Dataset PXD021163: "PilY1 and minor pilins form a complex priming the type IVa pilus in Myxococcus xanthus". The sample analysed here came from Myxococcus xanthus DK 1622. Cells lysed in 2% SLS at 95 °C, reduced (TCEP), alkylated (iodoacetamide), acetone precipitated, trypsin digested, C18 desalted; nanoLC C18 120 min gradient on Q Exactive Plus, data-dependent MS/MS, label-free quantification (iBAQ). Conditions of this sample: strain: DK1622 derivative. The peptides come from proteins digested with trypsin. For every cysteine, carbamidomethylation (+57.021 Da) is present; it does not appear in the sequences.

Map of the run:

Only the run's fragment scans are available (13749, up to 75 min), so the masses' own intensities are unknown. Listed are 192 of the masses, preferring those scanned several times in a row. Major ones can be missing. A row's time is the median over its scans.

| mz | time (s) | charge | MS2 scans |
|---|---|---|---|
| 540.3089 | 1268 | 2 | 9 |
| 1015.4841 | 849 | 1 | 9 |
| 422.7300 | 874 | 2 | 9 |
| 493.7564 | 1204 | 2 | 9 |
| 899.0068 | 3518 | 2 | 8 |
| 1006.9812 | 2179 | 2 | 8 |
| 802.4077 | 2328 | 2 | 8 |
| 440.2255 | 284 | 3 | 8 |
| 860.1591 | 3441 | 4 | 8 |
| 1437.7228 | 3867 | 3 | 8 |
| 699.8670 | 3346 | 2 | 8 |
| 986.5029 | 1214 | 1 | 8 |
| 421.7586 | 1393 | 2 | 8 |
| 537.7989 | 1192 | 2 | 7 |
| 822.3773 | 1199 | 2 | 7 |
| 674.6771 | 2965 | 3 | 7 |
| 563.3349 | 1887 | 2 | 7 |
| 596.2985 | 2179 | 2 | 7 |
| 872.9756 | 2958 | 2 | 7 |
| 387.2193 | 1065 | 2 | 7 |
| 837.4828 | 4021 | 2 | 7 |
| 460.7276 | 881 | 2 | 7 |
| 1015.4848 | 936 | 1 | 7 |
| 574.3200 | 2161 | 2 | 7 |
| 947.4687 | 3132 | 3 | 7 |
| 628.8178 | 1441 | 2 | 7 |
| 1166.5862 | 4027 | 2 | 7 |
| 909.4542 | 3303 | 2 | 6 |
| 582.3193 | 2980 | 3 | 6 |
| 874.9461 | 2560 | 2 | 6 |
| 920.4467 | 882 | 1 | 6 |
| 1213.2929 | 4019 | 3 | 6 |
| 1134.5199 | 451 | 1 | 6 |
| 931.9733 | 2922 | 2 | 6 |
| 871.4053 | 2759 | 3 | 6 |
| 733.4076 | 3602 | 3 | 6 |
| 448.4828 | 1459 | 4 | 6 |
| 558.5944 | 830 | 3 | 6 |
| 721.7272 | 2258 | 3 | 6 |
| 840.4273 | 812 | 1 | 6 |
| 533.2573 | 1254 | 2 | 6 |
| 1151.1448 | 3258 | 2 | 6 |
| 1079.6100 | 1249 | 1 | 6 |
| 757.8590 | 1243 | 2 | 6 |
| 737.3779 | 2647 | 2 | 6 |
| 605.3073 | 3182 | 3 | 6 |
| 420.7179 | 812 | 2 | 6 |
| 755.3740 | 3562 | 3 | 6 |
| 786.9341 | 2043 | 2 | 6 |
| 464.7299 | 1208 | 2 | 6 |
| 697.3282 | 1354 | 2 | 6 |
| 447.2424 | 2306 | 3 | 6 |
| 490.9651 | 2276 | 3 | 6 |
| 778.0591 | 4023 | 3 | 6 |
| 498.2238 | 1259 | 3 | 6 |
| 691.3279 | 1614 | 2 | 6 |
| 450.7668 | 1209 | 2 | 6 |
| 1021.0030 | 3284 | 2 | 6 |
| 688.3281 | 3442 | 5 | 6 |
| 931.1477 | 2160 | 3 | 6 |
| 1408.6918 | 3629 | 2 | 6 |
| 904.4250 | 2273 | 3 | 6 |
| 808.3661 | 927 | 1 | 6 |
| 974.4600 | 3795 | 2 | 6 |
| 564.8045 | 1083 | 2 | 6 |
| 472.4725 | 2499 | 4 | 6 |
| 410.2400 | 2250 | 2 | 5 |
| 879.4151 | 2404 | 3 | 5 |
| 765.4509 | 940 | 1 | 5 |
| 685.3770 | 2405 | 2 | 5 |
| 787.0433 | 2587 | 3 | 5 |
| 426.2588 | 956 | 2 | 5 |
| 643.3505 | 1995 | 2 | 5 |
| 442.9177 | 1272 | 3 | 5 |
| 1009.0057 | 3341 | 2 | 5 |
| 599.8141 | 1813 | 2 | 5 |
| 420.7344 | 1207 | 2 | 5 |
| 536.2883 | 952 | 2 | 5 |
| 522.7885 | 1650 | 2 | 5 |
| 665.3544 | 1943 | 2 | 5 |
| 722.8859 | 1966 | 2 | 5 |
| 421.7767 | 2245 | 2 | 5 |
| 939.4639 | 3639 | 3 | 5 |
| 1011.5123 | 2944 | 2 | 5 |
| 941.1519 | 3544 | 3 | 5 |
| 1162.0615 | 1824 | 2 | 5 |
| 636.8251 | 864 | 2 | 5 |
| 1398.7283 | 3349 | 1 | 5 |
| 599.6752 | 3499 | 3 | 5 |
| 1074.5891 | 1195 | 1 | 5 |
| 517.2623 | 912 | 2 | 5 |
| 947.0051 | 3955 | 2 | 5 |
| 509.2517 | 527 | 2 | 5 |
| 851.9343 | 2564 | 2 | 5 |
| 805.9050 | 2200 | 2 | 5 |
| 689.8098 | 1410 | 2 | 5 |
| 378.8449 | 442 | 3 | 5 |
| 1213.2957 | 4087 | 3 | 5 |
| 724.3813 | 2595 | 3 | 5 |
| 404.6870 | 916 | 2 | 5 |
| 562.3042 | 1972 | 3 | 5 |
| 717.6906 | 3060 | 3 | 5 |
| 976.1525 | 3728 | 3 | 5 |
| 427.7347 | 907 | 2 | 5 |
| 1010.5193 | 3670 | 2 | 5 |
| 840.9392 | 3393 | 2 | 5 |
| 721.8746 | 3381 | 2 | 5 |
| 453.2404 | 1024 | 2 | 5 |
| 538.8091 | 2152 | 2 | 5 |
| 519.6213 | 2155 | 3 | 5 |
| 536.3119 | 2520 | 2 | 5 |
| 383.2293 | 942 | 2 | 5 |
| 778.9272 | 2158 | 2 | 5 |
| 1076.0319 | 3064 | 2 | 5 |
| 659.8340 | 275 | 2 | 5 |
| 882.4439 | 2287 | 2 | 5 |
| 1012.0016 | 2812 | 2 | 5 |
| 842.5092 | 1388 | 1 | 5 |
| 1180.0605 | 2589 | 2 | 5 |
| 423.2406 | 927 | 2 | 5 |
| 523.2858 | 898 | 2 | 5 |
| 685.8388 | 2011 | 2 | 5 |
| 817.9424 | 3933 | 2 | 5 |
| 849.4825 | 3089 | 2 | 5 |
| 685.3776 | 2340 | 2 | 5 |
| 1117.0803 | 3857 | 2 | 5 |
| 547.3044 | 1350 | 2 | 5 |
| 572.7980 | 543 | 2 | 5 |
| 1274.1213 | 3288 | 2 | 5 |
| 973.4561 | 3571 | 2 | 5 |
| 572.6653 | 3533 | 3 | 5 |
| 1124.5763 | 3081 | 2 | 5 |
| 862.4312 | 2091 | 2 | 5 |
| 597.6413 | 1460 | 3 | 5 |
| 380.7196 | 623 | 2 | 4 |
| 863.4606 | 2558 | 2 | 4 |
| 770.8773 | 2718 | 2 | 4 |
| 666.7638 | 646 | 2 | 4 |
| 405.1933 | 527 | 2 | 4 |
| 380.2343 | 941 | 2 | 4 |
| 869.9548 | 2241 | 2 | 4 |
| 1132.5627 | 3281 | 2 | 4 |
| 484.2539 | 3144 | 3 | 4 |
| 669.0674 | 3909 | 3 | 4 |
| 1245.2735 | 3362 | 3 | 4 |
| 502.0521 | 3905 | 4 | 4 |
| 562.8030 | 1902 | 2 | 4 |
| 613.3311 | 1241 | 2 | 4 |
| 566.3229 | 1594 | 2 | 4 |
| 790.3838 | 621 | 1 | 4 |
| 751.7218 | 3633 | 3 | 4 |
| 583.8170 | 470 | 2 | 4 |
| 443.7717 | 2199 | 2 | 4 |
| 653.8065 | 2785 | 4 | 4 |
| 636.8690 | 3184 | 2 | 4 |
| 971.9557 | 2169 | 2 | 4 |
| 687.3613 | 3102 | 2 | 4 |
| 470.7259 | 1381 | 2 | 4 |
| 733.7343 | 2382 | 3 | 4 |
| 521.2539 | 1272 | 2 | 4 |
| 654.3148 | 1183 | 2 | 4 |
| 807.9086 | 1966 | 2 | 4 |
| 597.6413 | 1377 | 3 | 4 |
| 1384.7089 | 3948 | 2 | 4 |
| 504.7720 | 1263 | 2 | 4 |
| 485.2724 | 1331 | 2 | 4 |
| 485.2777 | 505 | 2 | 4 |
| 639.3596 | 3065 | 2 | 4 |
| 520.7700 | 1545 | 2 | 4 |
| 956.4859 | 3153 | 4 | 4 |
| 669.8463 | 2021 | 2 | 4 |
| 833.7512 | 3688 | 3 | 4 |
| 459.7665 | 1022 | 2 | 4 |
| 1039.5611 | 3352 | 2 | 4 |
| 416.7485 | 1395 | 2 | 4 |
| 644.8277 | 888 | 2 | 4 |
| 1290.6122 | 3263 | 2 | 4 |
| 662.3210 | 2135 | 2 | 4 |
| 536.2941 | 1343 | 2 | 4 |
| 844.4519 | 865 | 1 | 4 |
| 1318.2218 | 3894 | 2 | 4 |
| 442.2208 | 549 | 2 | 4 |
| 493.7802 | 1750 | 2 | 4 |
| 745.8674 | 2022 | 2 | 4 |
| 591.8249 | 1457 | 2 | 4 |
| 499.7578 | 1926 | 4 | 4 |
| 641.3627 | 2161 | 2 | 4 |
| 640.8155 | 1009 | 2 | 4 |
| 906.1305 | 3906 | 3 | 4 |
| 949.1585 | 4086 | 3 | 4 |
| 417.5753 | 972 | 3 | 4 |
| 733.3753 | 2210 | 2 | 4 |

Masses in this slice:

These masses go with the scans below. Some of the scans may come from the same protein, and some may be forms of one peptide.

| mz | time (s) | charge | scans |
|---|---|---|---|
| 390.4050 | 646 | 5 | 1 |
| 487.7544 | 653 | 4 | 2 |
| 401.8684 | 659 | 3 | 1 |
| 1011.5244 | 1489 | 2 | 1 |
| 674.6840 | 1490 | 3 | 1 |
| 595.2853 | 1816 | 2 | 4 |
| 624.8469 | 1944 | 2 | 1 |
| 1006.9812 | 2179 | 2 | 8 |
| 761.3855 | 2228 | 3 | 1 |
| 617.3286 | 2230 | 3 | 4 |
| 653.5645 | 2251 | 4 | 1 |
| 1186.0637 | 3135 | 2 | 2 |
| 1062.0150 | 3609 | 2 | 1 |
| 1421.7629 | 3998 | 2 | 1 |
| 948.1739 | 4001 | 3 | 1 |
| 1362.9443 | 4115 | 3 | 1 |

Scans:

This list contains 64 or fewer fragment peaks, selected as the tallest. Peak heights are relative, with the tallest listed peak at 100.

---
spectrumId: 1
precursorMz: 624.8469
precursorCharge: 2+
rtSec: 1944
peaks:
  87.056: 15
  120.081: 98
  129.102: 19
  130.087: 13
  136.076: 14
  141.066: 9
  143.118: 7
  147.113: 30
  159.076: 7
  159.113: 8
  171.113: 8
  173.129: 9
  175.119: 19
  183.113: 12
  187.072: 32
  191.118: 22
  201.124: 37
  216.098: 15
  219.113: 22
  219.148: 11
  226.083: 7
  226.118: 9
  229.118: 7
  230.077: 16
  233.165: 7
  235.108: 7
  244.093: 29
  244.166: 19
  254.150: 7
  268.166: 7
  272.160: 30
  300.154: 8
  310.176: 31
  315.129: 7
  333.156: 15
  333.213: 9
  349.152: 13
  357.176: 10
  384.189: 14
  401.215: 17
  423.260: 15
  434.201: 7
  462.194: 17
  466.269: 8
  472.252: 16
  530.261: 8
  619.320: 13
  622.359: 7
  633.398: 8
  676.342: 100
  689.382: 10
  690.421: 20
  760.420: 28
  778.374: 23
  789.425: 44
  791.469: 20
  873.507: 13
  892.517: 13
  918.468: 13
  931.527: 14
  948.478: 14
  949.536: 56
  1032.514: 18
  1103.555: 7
Suggested sequence: ADLGTTGPIIYK
Assignment confidence: secure
From: Uncharacterized protein (MXAN_4860, Q1D2V4)
Ion assignments:
* 129.102 = y1-H2O
* 130.087 = y1-NH3
* 136.076 = imm Y
* 147.113 = y1
* 159.076 = a2
* 187.072 = b2
* 268.166 = int. GPI
* 272.160 = a3
* 300.154 = b3
* 310.176 = y2
* 357.176 = b4
* 423.260 = y3
* 466.269 = y9-H2O^2+
* 633.398 = y5
* 690.421 = y6
* 791.469 = y7
* 892.517 = y8
* 931.527 = y9-H2O
* 949.536 = y9
Probable co-eluting peptide: GGDFLAEQVSVK (2+, m/z 625.33): b3 230.077, y3 333.213, y6 689.382, y7 760.420, y8 873.507

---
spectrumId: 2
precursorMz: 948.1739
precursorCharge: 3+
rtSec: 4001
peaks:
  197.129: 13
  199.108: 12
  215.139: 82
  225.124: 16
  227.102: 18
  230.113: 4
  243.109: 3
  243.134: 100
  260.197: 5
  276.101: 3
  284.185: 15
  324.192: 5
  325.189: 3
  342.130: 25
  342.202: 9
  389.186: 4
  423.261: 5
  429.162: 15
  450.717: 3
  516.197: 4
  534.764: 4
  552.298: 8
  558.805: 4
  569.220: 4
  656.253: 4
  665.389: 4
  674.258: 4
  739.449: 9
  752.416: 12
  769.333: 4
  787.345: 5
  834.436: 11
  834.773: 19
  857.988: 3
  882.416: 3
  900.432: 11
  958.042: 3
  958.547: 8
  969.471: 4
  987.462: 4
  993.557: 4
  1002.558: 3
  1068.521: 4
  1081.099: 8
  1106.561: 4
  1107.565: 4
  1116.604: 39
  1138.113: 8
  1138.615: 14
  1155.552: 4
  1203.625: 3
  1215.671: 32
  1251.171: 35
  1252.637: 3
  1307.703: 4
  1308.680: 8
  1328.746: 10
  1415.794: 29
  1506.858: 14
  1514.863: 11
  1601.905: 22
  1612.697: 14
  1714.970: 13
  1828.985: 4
Suggested sequence: EIVPEDSSASLLSVSIVGGHLSLEYLK
Assignment confidence: secure
From: prolyl oligopeptidase (pep, Q1DAS8)
Ion assignments:
* 197.129 = int. VP
* 199.108 = int. PE-CO
* 215.139 = a2
* 225.124 = b2-H2O
* 227.102 = int. PE
* 243.134 = b2
* 260.197 = y2
* 324.192 = b3-H2O
* 342.130 = int. PED
* 342.202 = b3
* 423.261 = y3
* 429.162 = int. PEDS
* 552.298 = y4
* 558.805 = y10^2+
* 665.389 = y5
* 752.416 = y6
* 834.436 = y24^3+
* 834.773 = y24^3+ iso1
* 857.988 = y16^2+
* 958.042 = y18^2+
* 993.557 = y19^2+
* 1002.558 = y8
* 1116.604 = y10
* 1138.113 = y22^2+
* 1138.615 = y22^2+ iso1
* 1215.671 = y11
* 1251.171 = y24^2+
* 1328.746 = y12
* 1415.794 = y13
* 1514.863 = y14
* 1601.905 = y15
* 1714.970 = y16

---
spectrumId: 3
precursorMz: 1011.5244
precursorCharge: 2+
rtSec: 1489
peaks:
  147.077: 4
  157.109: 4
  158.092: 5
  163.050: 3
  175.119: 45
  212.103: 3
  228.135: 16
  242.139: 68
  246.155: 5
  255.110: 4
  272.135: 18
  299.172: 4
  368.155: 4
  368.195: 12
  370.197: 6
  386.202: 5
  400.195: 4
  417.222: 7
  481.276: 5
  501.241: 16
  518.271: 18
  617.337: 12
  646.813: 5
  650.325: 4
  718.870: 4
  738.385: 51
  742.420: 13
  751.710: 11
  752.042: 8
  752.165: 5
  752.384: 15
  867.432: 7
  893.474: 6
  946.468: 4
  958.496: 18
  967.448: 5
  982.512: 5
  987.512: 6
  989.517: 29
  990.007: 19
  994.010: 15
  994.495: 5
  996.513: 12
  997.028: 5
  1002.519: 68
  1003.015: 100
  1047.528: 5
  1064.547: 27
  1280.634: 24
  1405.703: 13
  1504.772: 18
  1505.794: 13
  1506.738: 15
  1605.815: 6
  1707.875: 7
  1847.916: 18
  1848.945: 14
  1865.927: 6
Suggested sequence: LNASISRSEGNYIVTGANR
Assignment confidence: secure
From: Uncharacterized protein (MXAN_4860, Q1D2V4)
Ion assignments:
* 157.109 = y1-H2O
* 158.092 = y1-NH3
* 175.119 = y1
* 228.135 = b2
* 272.135 = y2-NH3
* 299.172 = b3
* 368.195 = b4-H2O
* 386.202 = b4
* 400.195 = y4-NH3
* 417.222 = y4
* 481.276 = b5-H2O
* 501.241 = y5-NH3
* 518.271 = y5
* 617.337 = y6
* 646.813 = b12^2+
* 718.870 = y13^2+
* 742.420 = b7
* 867.432 = b17^2+
* 893.474 = y8
* 946.468 = y18-NH3^2+
* 958.496 = b9
* 989.517 = y9-H2O
* 1002.519 = p-H2O^2+
* 1003.015 = p-NH3^2+
* 1047.528 = y10-NH3
* 1064.547 = y10
* 1280.634 = y12
* 1405.703 = b13
* 1504.772 = b14
* 1506.738 = y14-NH3
* 1605.815 = b15
* 1847.916 = b18

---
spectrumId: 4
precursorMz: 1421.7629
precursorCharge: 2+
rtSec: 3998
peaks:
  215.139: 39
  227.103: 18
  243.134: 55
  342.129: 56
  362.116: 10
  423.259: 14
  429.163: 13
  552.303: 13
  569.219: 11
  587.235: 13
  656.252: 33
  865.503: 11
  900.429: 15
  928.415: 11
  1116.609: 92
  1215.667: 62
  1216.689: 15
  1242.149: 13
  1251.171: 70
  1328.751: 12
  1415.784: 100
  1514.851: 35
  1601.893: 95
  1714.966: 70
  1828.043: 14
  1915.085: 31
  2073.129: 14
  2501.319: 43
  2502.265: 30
Same neutral mass as scan 2, in a different charge state and at about the same time. Shared peaks include scan 2's y10, y11, y12, y13, y14, y15, y16 and y24^2+.
Suggested sequence: EIVPEDSSASLLSVSIVGGHLSLEYLK
Assignment confidence: secure
From: prolyl oligopeptidase (pep, Q1DAS8)
Ion assignments:
* 215.139 = a2
* 227.103 = int. PE
* 243.134 = b2
* 342.129 = int. PED
* 423.259 = y3
* 429.163 = int. PEDS
* 552.303 = y4
* 865.503 = y7
* 900.429 = a9
* 928.415 = b9
* 1116.609 = y10
* 1215.667 = y11
* 1242.149 = y24-H2O^2+
* 1251.171 = y24^2+
* 1328.751 = y12
* 1415.784 = y13
* 1514.851 = y14
* 1601.893 = y15
* 1714.966 = y16
* 1828.043 = y17
* 1915.085 = y18
* 2073.129 = y20
* 2501.319 = y24

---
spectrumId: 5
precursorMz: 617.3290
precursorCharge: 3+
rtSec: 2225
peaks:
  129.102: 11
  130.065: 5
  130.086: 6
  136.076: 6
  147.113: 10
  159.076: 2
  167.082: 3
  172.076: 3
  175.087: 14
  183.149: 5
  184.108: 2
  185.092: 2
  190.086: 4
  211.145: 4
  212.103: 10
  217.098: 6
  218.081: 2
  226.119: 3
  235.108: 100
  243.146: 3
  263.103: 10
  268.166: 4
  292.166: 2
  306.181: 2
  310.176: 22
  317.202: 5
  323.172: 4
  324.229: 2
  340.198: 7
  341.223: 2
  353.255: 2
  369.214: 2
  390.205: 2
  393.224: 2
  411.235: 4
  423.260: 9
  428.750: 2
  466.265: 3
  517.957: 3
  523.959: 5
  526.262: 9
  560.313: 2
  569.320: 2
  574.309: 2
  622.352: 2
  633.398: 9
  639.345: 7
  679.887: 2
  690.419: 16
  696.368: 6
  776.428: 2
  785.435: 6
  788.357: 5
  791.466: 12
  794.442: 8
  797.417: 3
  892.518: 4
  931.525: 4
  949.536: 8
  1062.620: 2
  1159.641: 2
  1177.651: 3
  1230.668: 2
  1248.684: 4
Against scan 1, this peptide measures about 601.29 Da heavier. The peaks in common include that scan's y1, y2, y3, y5, y6, y7, y8 and y9. Shifted by that mass: scan 1's b2 to 788.357 (b7 here).
Suggested sequence: DFPNKADLGTTGPIIYK
Assignment confidence: secure
From: Uncharacterized protein (MXAN_4860, Q1D2V4)
Ion assignments:
* 129.102 = y1-H2O
* 130.086 = y1-NH3
* 136.076 = imm Y
* 147.113 = y1
* 159.076 = int. GT
* 183.149 = int. PI-CO
* 184.108 = int. PN-CO
* 211.145 = int. PI
* 212.103 = int. PN
* 235.108 = a2
* 243.146 = int. NK
* 263.103 = b2
* 268.166 = int. GPI
* 292.166 = y2-H2O
* 310.176 = y2
* 317.202 = y5^2+
* 324.229 = int. PII
* 340.198 = int. PNK
* 369.214 = int. TGPI
* 411.235 = int. PNKA
* 423.260 = y3
* 466.265 = y9-H2O^2+
* 526.262 = int. PNKAD
* 633.398 = y5
* 639.345 = int. PNKADL
* 679.887 = y13-H2O^2+
* 690.419 = y6
* 785.435 = y15-H2O^2+
* 788.357 = b7
* 791.466 = y7
* 794.442 = y15^2+
* 892.518 = y8
* 931.525 = y9-H2O
* 949.536 = y9
* 1062.620 = y10
* 1159.641 = y11-H2O
* 1177.651 = y11
* 1230.668 = y12-H2O
* 1248.684 = y12

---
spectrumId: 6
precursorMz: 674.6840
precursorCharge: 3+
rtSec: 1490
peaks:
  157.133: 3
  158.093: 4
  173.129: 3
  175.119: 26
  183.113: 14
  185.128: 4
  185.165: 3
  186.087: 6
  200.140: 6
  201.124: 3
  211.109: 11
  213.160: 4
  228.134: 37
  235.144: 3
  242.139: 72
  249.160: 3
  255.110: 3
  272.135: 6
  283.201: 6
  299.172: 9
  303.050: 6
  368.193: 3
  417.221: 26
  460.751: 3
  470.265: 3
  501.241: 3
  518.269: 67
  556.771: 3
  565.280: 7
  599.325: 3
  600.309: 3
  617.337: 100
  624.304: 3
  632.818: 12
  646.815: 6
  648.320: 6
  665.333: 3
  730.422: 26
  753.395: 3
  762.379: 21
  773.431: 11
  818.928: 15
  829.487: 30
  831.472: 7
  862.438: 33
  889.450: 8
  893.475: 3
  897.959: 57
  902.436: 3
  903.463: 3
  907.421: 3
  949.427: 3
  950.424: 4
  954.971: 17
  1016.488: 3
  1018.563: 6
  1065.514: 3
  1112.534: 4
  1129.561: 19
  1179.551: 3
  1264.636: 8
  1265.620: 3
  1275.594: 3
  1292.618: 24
Same neutral mass as scan 3, at another charge and at about the same time. Shared peaks include that scan's b2, b3, b12^2+, y1, y4, y5 and y6.
Suggested sequence: LNASISRSEGNYIVTGANR
Assignment confidence: secure
From: Uncharacterized protein (MXAN_4860, Q1D2V4)
Ion assignments:
* 158.093 = y1-NH3
* 173.129 = int. SI-CO
* 175.119 = y1
* 183.113 = int. SI-H2O
* 185.165 = int. IV-CO
* 186.087 = int. NA
* 200.140 = a2
* 201.124 = int. SI
* 211.109 = b2-NH3
* 213.160 = int. IV
* 228.134 = b2
* 272.135 = y2-NH3
* 299.172 = b3
* 368.193 = b4-H2O
* 417.221 = y4
* 501.241 = y5-NH3
* 518.269 = y5
* 556.771 = b11-NH3^2+
* 565.280 = b11^2+
* 599.325 = y6-H2O
* 600.309 = y6-NH3
* 617.337 = y6
* 646.815 = b12^2+
* 730.422 = y7
* 762.379 = y14^2+
* 818.928 = y15^2+
* 862.438 = y16^2+
* 889.450 = y17-NH3^2+
* 897.959 = y17^2+
* 1112.534 = b11-NH3
* 1129.561 = b11
* 1264.636 = a12
* 1275.594 = b12-NH3
* 1292.618 = b12

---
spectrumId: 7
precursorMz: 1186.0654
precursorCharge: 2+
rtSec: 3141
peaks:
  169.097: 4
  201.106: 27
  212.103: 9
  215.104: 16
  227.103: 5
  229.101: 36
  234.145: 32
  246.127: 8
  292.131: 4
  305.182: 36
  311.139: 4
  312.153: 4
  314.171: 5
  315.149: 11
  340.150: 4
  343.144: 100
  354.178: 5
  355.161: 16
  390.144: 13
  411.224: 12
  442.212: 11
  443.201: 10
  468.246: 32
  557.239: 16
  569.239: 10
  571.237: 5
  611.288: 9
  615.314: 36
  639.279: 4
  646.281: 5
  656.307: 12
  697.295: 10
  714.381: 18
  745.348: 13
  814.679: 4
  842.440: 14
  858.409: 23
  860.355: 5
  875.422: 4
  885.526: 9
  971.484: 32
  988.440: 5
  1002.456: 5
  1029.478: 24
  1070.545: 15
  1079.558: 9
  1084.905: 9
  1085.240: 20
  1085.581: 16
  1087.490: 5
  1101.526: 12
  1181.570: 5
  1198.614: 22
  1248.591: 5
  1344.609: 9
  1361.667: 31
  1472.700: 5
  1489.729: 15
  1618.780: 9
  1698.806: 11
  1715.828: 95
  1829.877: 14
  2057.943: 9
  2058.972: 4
Suggested sequence: VDVPMNPEQYQVEQVFYASK
Assignment confidence: secure
From: prolyl oligopeptidase (pep, Q1DAS8)
Ion assignments:
* 201.106 = int. PM-CO
* 212.103 = int. NP
* 215.104 = b2
* 227.103 = int. PE
* 229.101 = int. PM
* 234.145 = y2
* 292.131 = int. QY
* 305.182 = y3
* 311.139 = int. FY
* 312.153 = int. DVP
* 314.171 = b3
* 343.144 = int. PMN
* 355.161 = int. PEQ
* 411.224 = b4
* 442.212 = int. VPMN
* 468.246 = y4
* 569.239 = int. PMNPE
* 615.314 = y5
* 639.279 = b6-NH3
* 646.281 = int. PEQYQ
* 656.307 = b6
* 697.295 = int. PMNPEQ
* 714.381 = y6
* 745.348 = int. PEQYQV
* 842.440 = y7
* 858.409 = y14^2+
* 971.484 = y8
* 1029.478 = y17^2+
* 1070.545 = y9
* 1198.614 = y10
* 1361.667 = y11
* 1472.700 = y12-NH3
* 1489.729 = y12
* 1618.780 = y13
* 1698.806 = y14-NH3
* 1715.828 = y14
* 1829.877 = y15

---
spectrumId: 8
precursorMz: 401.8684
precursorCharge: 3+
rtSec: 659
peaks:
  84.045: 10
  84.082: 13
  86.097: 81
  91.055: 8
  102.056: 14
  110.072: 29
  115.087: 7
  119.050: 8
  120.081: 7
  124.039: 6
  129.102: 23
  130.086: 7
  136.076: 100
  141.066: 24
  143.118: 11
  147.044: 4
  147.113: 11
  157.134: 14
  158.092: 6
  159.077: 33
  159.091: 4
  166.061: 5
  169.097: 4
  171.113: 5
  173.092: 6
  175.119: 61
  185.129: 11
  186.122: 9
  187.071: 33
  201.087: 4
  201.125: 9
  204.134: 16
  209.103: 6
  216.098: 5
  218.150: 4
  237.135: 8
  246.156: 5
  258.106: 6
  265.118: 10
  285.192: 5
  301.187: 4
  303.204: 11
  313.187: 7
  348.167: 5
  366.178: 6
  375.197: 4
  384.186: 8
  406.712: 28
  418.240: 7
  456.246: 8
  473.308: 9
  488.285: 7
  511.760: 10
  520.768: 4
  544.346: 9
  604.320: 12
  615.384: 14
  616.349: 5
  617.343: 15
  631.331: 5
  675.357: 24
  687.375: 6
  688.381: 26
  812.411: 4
Suggested sequence: YEVHAWKDR
Assignment confidence: secure
From: prolyl oligopeptidase (pep, Q1DAS8)
Ion assignments:
* 84.045 = imm E-H2O
* 84.082 = imm K-NH3
* 102.056 = imm E
* 110.072 = imm H
* 136.076 = imm Y
* 158.092 = y1-NH3
* 159.091 = imm W
* 175.119 = y1
* 265.118 = a2
* 348.167 = int. EVH-H2O
* 366.178 = int. EVH
* 406.712 = y6^2+
* 418.240 = y3
* 456.246 = y7^2+
* 511.760 = y8-H2O^2+
* 520.768 = y8^2+
* 604.320 = y4
* 675.357 = y5
* 812.411 = y6

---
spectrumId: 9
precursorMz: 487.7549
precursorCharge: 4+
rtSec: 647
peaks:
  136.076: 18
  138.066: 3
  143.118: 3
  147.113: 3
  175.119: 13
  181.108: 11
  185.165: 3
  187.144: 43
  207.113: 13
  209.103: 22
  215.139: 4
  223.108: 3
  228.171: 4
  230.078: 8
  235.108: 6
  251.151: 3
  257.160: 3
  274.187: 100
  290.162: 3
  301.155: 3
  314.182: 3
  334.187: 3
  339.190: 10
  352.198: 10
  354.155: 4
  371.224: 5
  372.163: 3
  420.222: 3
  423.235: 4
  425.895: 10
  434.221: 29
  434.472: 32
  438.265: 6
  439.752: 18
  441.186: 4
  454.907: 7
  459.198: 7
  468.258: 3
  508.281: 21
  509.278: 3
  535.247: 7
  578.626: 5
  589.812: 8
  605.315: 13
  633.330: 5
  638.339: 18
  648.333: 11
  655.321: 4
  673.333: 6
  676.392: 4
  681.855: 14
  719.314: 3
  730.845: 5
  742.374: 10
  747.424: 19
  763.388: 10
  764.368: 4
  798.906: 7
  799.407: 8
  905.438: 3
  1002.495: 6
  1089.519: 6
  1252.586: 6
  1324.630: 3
Suggested sequence: TLHAYSPYHHVRPDVR
Assignment confidence: secure
From: prolyl oligopeptidase (pep, Q1DAS8)
Ion assignments:
* 136.076 = imm Y
* 175.119 = y1
* 181.108 = int. HA-CO
* 187.144 = a2
* 207.113 = int. AY-CO
* 209.103 = int. HA
* 215.139 = b2
* 235.108 = int. AY
* 251.151 = int. LH
* 257.160 = y2-NH3
* 274.187 = y2
* 334.187 = b3-H2O
* 339.190 = y8^3+
* 352.198 = b3
* 371.224 = y6^2+
* 423.235 = b4
* 425.895 = y10^3+
* 434.221 = y14^4+
* 434.472 = y14^4+ iso1
* 439.752 = y7^2+
* 454.907 = y11^3+
* 459.198 = int. HAYS
* 468.258 = y4-H2O
* 508.281 = y8^2+
* 578.626 = y14^3+
* 589.812 = y9^2+
* 638.339 = y10^2+
* 655.321 = b6-H2O
* 673.333 = b6
* 681.855 = y11^2+
* 763.388 = y12^2+
* 798.906 = y13^2+
* 799.407 = y13^2+ iso1

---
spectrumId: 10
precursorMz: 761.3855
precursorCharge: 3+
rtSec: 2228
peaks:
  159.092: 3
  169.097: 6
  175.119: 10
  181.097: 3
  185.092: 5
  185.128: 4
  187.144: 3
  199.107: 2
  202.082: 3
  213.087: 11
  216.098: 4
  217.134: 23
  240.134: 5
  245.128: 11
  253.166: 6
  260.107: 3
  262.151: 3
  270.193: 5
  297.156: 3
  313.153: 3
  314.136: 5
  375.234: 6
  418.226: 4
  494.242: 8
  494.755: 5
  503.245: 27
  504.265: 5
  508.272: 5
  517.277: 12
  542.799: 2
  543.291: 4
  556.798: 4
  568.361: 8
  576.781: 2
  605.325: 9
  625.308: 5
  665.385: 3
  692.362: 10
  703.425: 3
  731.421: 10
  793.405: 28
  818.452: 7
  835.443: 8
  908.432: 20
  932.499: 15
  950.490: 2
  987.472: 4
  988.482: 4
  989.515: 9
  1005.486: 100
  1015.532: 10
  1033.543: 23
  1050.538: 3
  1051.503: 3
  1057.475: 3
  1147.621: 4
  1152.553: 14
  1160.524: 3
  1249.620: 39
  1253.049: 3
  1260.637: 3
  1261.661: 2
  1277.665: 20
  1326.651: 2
Suggested sequence: IRINAYSNTPFPDTSTELSR
Assignment confidence: secure
From: Uncharacterized protein (MXAN_4860, Q1D2V4)
Ion assignments:
* 175.119 = y1
* 181.097 = int. TP-H2O
* 185.092 = int. PD-CO
* 199.107 = int. TP
* 202.082 = int. SN
* 213.087 = int. PD
* 216.098 = int. NT
* 245.128 = y2-NH3
* 253.166 = b2-NH3
* 262.151 = y2
* 270.193 = b2
* 313.153 = int. NTP
* 314.136 = int. PDT
* 375.234 = y3
* 494.242 = y9-H2O^2+
* 503.245 = y9^2+
* 508.272 = b9-H2O^2+
* 517.277 = b9^2+
* 556.798 = b10-H2O^2+
* 568.361 = b5
* 576.781 = y10^2+
* 605.325 = y5
* 625.308 = y11^2+
* 692.362 = y6
* 703.425 = a6
* 731.421 = b6
* 793.405 = y7
* 818.452 = b7
* 908.432 = y8
* 932.499 = b8
* 987.472 = y9-H2O
* 988.482 = y9-H2O iso1
* 1005.486 = y9
* 1015.532 = b9-H2O
* 1033.543 = b9
* 1152.553 = y10
* 1260.637 = b11-NH3
* 1277.665 = b11

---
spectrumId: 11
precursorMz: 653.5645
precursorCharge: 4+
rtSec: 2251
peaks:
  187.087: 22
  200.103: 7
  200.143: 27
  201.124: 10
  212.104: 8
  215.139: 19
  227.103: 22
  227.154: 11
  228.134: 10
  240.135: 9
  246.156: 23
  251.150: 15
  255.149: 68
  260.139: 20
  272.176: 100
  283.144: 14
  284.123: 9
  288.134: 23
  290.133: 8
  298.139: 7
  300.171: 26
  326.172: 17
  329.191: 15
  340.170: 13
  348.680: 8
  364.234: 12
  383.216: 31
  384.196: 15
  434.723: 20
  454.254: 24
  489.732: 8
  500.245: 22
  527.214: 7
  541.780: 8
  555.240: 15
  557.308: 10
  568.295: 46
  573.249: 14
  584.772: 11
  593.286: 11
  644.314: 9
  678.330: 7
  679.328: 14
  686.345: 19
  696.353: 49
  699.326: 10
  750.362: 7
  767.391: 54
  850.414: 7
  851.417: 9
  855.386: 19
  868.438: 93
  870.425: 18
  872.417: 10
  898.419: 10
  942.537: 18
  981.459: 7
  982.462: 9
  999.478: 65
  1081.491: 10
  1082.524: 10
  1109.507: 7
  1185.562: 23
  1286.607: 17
Suggested sequence: WLEDEKAPEVQTWMTAQNAHAR
Assignment confidence: secure
From: prolyl oligopeptidase (pep, Q1DAS8)
Ion assignments:
* 200.103 = int. AQ
* 227.103 = int. PE
* 228.134 = int. VQ
* 246.156 = y2
* 260.139 = int. TW-CO
* 272.176 = a2
* 288.134 = int. TW
* 298.139 = int. APE
* 300.171 = b2
* 326.172 = int. PEV
* 340.170 = y6-NH3^2+
* 348.680 = y6^2+
* 383.216 = y3
* 384.196 = y7^2+
* 434.723 = y8^2+
* 454.254 = y4
* 500.245 = y9^2+
* 568.295 = y5
* 584.772 = y10-NH3^2+
* 593.286 = y10^2+
* 679.328 = y6-NH3
* 696.353 = y6
* 699.326 = y12-NH3^2+
* 750.362 = y7-NH3
* 767.391 = y7
* 851.417 = y8-NH3
* 855.386 = b7-NH3
* 868.438 = y8
* 870.425 = y15^2+
* 872.417 = b7
* 981.459 = y9-H2O
* 982.462 = y9-NH3
* 999.478 = y9
* 1081.491 = b9-NH3
* 1185.562 = y10
* 1286.607 = y11

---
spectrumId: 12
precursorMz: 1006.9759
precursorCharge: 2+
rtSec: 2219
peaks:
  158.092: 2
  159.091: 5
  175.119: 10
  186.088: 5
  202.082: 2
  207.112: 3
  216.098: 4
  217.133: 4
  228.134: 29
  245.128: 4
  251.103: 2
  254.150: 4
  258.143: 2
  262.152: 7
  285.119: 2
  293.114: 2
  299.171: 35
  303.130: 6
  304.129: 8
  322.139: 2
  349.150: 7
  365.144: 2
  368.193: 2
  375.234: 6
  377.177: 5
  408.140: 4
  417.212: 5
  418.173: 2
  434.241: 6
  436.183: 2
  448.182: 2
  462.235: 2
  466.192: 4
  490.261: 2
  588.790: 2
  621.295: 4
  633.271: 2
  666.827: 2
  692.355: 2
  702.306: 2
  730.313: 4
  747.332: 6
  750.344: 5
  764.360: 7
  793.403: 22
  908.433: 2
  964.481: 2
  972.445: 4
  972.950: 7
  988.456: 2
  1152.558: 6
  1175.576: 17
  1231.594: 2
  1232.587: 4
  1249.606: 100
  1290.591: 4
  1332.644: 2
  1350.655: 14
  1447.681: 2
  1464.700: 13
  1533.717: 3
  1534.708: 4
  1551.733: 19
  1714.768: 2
Compared with scan 10, this peptide measures about 269.20 Da lighter. Shared peaks include that scan's y1, y2, y3, y6, y7, y8 and y10. Moved by the same mass: scan 10's b5 to 299.171 (b3 here), b6 to 462.235 (b4 here), b9 to 764.360 (b7 here).
Suggested sequence: INAYSNTPFPDTSTELSR
Assignment confidence: probable
From: Uncharacterized protein (MXAN_4860, Q1D2V4)
Ion assignments:
* 158.092 = y1-NH3
* 175.119 = y1
* 186.088 = int. NA
* 202.082 = int. SN
* 216.098 = int. NT
* 228.134 = b2
* 245.128 = y2-NH3
* 251.103 = int. YS
* 262.152 = y2
* 285.119 = int. SNT-H2O
* 299.171 = b3
* 303.130 = int. SNT
* 304.129 = int. AYS-H2O
* 322.139 = int. AYS
* 349.150 = int. NAY
* 365.144 = int. YSN
* 375.234 = y3
* 434.241 = a4
* 436.183 = int. NAYS
* 462.235 = b4
* 466.192 = int. YSNT
* 666.827 = y12-H2O^2+
* 692.355 = y6
* 747.332 = b7-NH3
* 764.360 = b7
* 793.403 = y7
* 908.433 = y8
* 988.456 = y9-NH3
* 1152.558 = y10
* 1231.594 = y11-H2O
* 1232.587 = y11-NH3
* 1249.606 = y11
* 1332.644 = y12-H2O
* 1350.655 = y12
* 1447.681 = y13-NH3
* 1464.700 = y13
* 1533.717 = y14-H2O
* 1534.708 = y14-NH3
* 1551.733 = y14

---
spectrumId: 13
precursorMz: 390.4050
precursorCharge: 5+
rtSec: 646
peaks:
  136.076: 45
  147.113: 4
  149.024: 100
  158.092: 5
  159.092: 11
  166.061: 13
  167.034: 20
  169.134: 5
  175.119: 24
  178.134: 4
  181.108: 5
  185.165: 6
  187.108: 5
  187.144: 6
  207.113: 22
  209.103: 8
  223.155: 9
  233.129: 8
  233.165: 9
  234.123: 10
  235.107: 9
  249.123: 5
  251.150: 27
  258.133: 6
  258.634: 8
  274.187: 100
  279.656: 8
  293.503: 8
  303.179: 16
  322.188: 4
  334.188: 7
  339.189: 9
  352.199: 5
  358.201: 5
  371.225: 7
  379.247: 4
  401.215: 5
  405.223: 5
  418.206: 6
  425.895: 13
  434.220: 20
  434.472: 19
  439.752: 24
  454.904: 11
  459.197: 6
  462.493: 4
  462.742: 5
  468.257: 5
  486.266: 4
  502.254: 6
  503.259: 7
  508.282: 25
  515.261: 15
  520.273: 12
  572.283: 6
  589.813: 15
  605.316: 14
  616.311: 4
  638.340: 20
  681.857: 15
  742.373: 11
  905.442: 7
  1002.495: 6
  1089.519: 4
Same neutral mass as scan 9, in a different charge state and at about the same time. Shared peaks include scan 9's y7^2+, y8^2+, y8^3+, y9^2+, y10^2+, y10^3+, y11^2+ and y11^3+.
Suggested sequence: TLHAYSPYHHVRPDVR
Assignment confidence: secure
From: prolyl oligopeptidase (pep, Q1DAS8)
Ion assignments:
* 136.076 = imm Y
* 158.092 = y1-NH3
* 175.119 = y1
* 181.108 = int. HA-CO
* 187.144 = a2
* 207.113 = int. AY-CO
* 209.103 = int. HA
* 223.155 = int. LH-CO
* 235.107 = int. AY
* 251.150 = int. LH
* 274.187 = y2
* 293.503 = y7^3+
* 322.188 = int. LHA
* 334.188 = b3-H2O
* 339.189 = y8^3+
* 352.199 = b3
* 371.225 = y6^2+
* 405.223 = b4-H2O
* 425.895 = y10^3+
* 439.752 = y7^2+
* 454.904 = y11^3+
* 459.197 = int. HAYS
* 468.257 = y4-H2O
* 486.266 = y4
* 508.282 = y8^2+
* 589.813 = y9^2+
* 638.340 = y10^2+
* 681.857 = y11^2+

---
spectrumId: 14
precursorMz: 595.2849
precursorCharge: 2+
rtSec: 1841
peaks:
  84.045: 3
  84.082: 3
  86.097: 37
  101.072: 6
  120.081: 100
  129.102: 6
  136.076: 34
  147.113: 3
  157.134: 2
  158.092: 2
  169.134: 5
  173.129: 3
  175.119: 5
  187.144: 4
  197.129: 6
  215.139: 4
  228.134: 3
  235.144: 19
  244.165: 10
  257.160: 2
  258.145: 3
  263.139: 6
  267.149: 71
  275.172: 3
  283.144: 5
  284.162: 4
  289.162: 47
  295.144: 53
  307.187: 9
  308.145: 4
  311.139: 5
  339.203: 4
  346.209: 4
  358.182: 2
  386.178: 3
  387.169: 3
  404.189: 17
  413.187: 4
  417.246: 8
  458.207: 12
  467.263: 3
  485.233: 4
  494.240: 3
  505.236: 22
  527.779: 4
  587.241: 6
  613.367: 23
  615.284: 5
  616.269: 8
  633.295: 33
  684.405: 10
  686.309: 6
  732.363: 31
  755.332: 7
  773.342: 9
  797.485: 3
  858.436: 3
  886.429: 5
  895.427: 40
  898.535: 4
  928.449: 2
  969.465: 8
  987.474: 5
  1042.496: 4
Suggested sequence: FFYVQTDGGR
Assignment confidence: secure
From: Uncharacterized protein (MXAN_4860, Q1D2V4)
Ion assignments:
* 84.045 = imm Q-NH3
* 101.072 = imm Q
* 120.081 = imm F
* 136.076 = imm Y
* 158.092 = y1-NH3
* 175.119 = y1
* 228.134 = int. VQ
* 235.144 = int. YV-CO
* 263.139 = int. YV
* 267.149 = a2
* 283.144 = int. FY-CO
* 289.162 = y3
* 295.144 = b2
* 308.145 = y6-H2O^2+
* 311.139 = int. FY
* 386.178 = y4-H2O
* 404.189 = y4
* 458.207 = b3
* 505.236 = y5
* 615.284 = y6-H2O
* 616.269 = y6-NH3
* 633.295 = y6
* 732.363 = y7
* 895.427 = y8
* 1042.496 = y9
Probable co-eluting peptide: ERDGEVSLTLAPVAAQK (3+, m/z 595.32): y1 147.113, y2 275.172, y3 346.209, y4 417.246, b5 587.241, y6 613.367, y7 684.405, b6 686.309, b7 773.342, y8 797.485, b8 886.429, y9 898.535, b9 987.474

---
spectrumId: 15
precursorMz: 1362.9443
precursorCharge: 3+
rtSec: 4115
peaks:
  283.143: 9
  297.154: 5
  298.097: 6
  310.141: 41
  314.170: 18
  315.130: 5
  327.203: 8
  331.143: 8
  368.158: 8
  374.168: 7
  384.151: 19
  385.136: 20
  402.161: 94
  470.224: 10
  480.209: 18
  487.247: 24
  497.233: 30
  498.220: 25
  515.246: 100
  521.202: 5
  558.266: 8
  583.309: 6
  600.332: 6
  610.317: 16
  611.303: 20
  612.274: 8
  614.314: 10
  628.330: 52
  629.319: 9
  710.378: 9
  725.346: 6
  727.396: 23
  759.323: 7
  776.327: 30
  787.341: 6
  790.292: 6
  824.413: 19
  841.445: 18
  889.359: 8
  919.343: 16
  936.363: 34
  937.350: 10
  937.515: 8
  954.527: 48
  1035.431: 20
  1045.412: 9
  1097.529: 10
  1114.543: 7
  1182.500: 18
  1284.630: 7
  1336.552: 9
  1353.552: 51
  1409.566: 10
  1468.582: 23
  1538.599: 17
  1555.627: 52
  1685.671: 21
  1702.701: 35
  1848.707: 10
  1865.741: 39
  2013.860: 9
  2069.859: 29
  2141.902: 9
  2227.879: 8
Suggested sequence: SNAEIIVNLCVAATSTTNSAGFYFSDGNFVCHQSNYQ
Assignment confidence: secure
From: Uncharacterized protein (MXAN_4860, Q1D2V4)
Ion assignments:
* 298.097 = int. CH
* 310.141 = y2
* 314.170 = int. AEI
* 315.130 = int. NAE
* 327.203 = int. IVN
* 331.143 = int. CVA
* 368.158 = int. GFY
* 374.168 = a4
* 384.151 = b4-H2O
* 385.136 = b4-NH3
* 402.161 = b4
* 497.233 = b5-H2O
* 498.220 = b5-NH3
* 515.246 = b5
* 600.332 = a6
* 610.317 = b6-H2O
* 611.303 = b6-NH3
* 628.330 = b6
* 710.378 = b7-NH3
* 727.396 = b7
* 776.327 = y6
* 824.413 = b8-NH3
* 841.445 = b8
* 919.343 = y7-NH3
* 936.363 = y7
* 937.515 = b9-NH3
* 954.527 = b9
* 1035.431 = y8
* 1097.529 = b10-NH3
* 1114.543 = b10
* 1182.500 = y9
* 1336.552 = y11-NH3
* 1353.552 = y11
* 1468.582 = y12
* 1538.599 = y13-NH3
* 1555.627 = y13
* 1685.671 = y14-NH3
* 1702.701 = y14
* 1848.707 = y15-NH3
* 1865.741 = y15
* 2069.859 = y17
* 2227.879 = y19

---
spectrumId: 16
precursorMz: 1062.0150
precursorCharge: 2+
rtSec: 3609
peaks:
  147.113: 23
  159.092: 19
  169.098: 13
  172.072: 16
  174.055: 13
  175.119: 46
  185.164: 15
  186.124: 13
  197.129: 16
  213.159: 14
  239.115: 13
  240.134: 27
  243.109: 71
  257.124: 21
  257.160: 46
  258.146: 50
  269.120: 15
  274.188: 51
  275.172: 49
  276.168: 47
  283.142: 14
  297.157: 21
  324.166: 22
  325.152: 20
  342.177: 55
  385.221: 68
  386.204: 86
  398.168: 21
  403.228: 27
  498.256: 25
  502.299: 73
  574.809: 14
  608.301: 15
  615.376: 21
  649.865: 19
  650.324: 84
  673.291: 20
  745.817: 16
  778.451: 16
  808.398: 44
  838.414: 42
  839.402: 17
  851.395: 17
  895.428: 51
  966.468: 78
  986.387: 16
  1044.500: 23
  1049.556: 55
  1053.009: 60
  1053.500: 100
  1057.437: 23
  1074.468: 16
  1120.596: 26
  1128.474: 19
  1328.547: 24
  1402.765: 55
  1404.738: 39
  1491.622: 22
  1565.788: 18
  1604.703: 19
Suggested sequence: QNVFDDFHAAAEYLVQQK
Assignment confidence: secure
From: prolyl oligopeptidase (pep, Q1DAS8)
Ion assignments:
* 147.113 = y1
* 185.164 = int. LV-CO
* 213.159 = int. LV
* 243.109 = b2
* 257.124 = int. QQ
* 257.160 = y2-H2O
* 258.146 = y2-NH3
* 275.172 = y2
* 324.166 = b3-H2O
* 325.152 = b3-NH3
* 342.177 = b3
* 385.221 = y3-H2O
* 386.204 = y3-NH3
* 403.228 = y3
* 502.299 = y4
* 615.376 = y5
* 673.291 = b12^2+
* 745.817 = b13-H2O^2+
* 778.451 = y6
* 986.387 = b8-NH3
* 1049.556 = y9
* 1053.009 = p-H2O^2+
* 1053.500 = p-NH3^2+
* 1057.437 = b9-NH3
* 1074.468 = b9
* 1120.596 = y10
* 1128.474 = b10-NH3
* 1328.547 = b12-NH3
* 1404.738 = y12
* 1491.622 = b13-NH3
* 1604.703 = b14-NH3

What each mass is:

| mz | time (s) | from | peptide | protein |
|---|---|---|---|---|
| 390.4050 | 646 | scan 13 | TLHAYSPYHHVRPDVR | pep |
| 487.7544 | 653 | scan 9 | TLHAYSPYHHVRPDVR | pep |
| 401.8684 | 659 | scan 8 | YEVHAWKDR | pep |
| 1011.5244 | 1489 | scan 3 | LNASISRSEGNYIVTGANR | Uncharacterized protein (Q1D2V4) |
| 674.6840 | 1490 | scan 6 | LNASISRSEGNYIVTGANR | Uncharacterized protein (Q1D2V4) |
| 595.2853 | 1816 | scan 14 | FFYVQTDGGR | Uncharacterized protein (Q1D2V4) |
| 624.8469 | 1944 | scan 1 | ADLGTTGPIIYK | Uncharacterized protein (Q1D2V4) |
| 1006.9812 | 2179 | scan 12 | INAYSNTPFPDTSTELSR | Uncharacterized protein (Q1D2V4) |
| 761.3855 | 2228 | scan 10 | IRINAYSNTPFPDTSTELSR | Uncharacterized protein (Q1D2V4) |
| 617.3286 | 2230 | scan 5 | DFPNKADLGTTGPIIYK | Uncharacterized protein (Q1D2V4) |
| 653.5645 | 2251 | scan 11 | WLEDEKAPEVQTWMTAQNAHAR | pep |
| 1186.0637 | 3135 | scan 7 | VDVPMNPEQYQVEQVFYASK | pep |
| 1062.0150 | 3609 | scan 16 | QNVFDDFHAAAEYLVQQK | pep |
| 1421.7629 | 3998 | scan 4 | EIVPEDSSASLLSVSIVGGHLSLEYLK | pep |
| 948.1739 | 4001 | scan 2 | EIVPEDSSASLLSVSIVGGHLSLEYLK | pep |
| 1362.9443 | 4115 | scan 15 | SNAEIIVNLCVAATSTTNSAGFYFSDGNFVCHQSNYQ | Uncharacterized protein (Q1D2V4) |

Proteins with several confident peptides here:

- Scans 1, 3, 5, 6, 10, 12, 14 and 15: 7 peptides of Uncharacterized protein (MXAN_4860, Q1D2V4). These scans cover residues 198-214 and 237-322 of its 322 residues.
- Scans 2, 4, 7, 8, 9, 11, 13 and 16: 6 peptides of prolyl oligopeptidase (pep, Q1DAS8). These scans cover residues 26-47, 275-283, 312-338, 406-425, 503-520 and 589-604 of its 689 residues.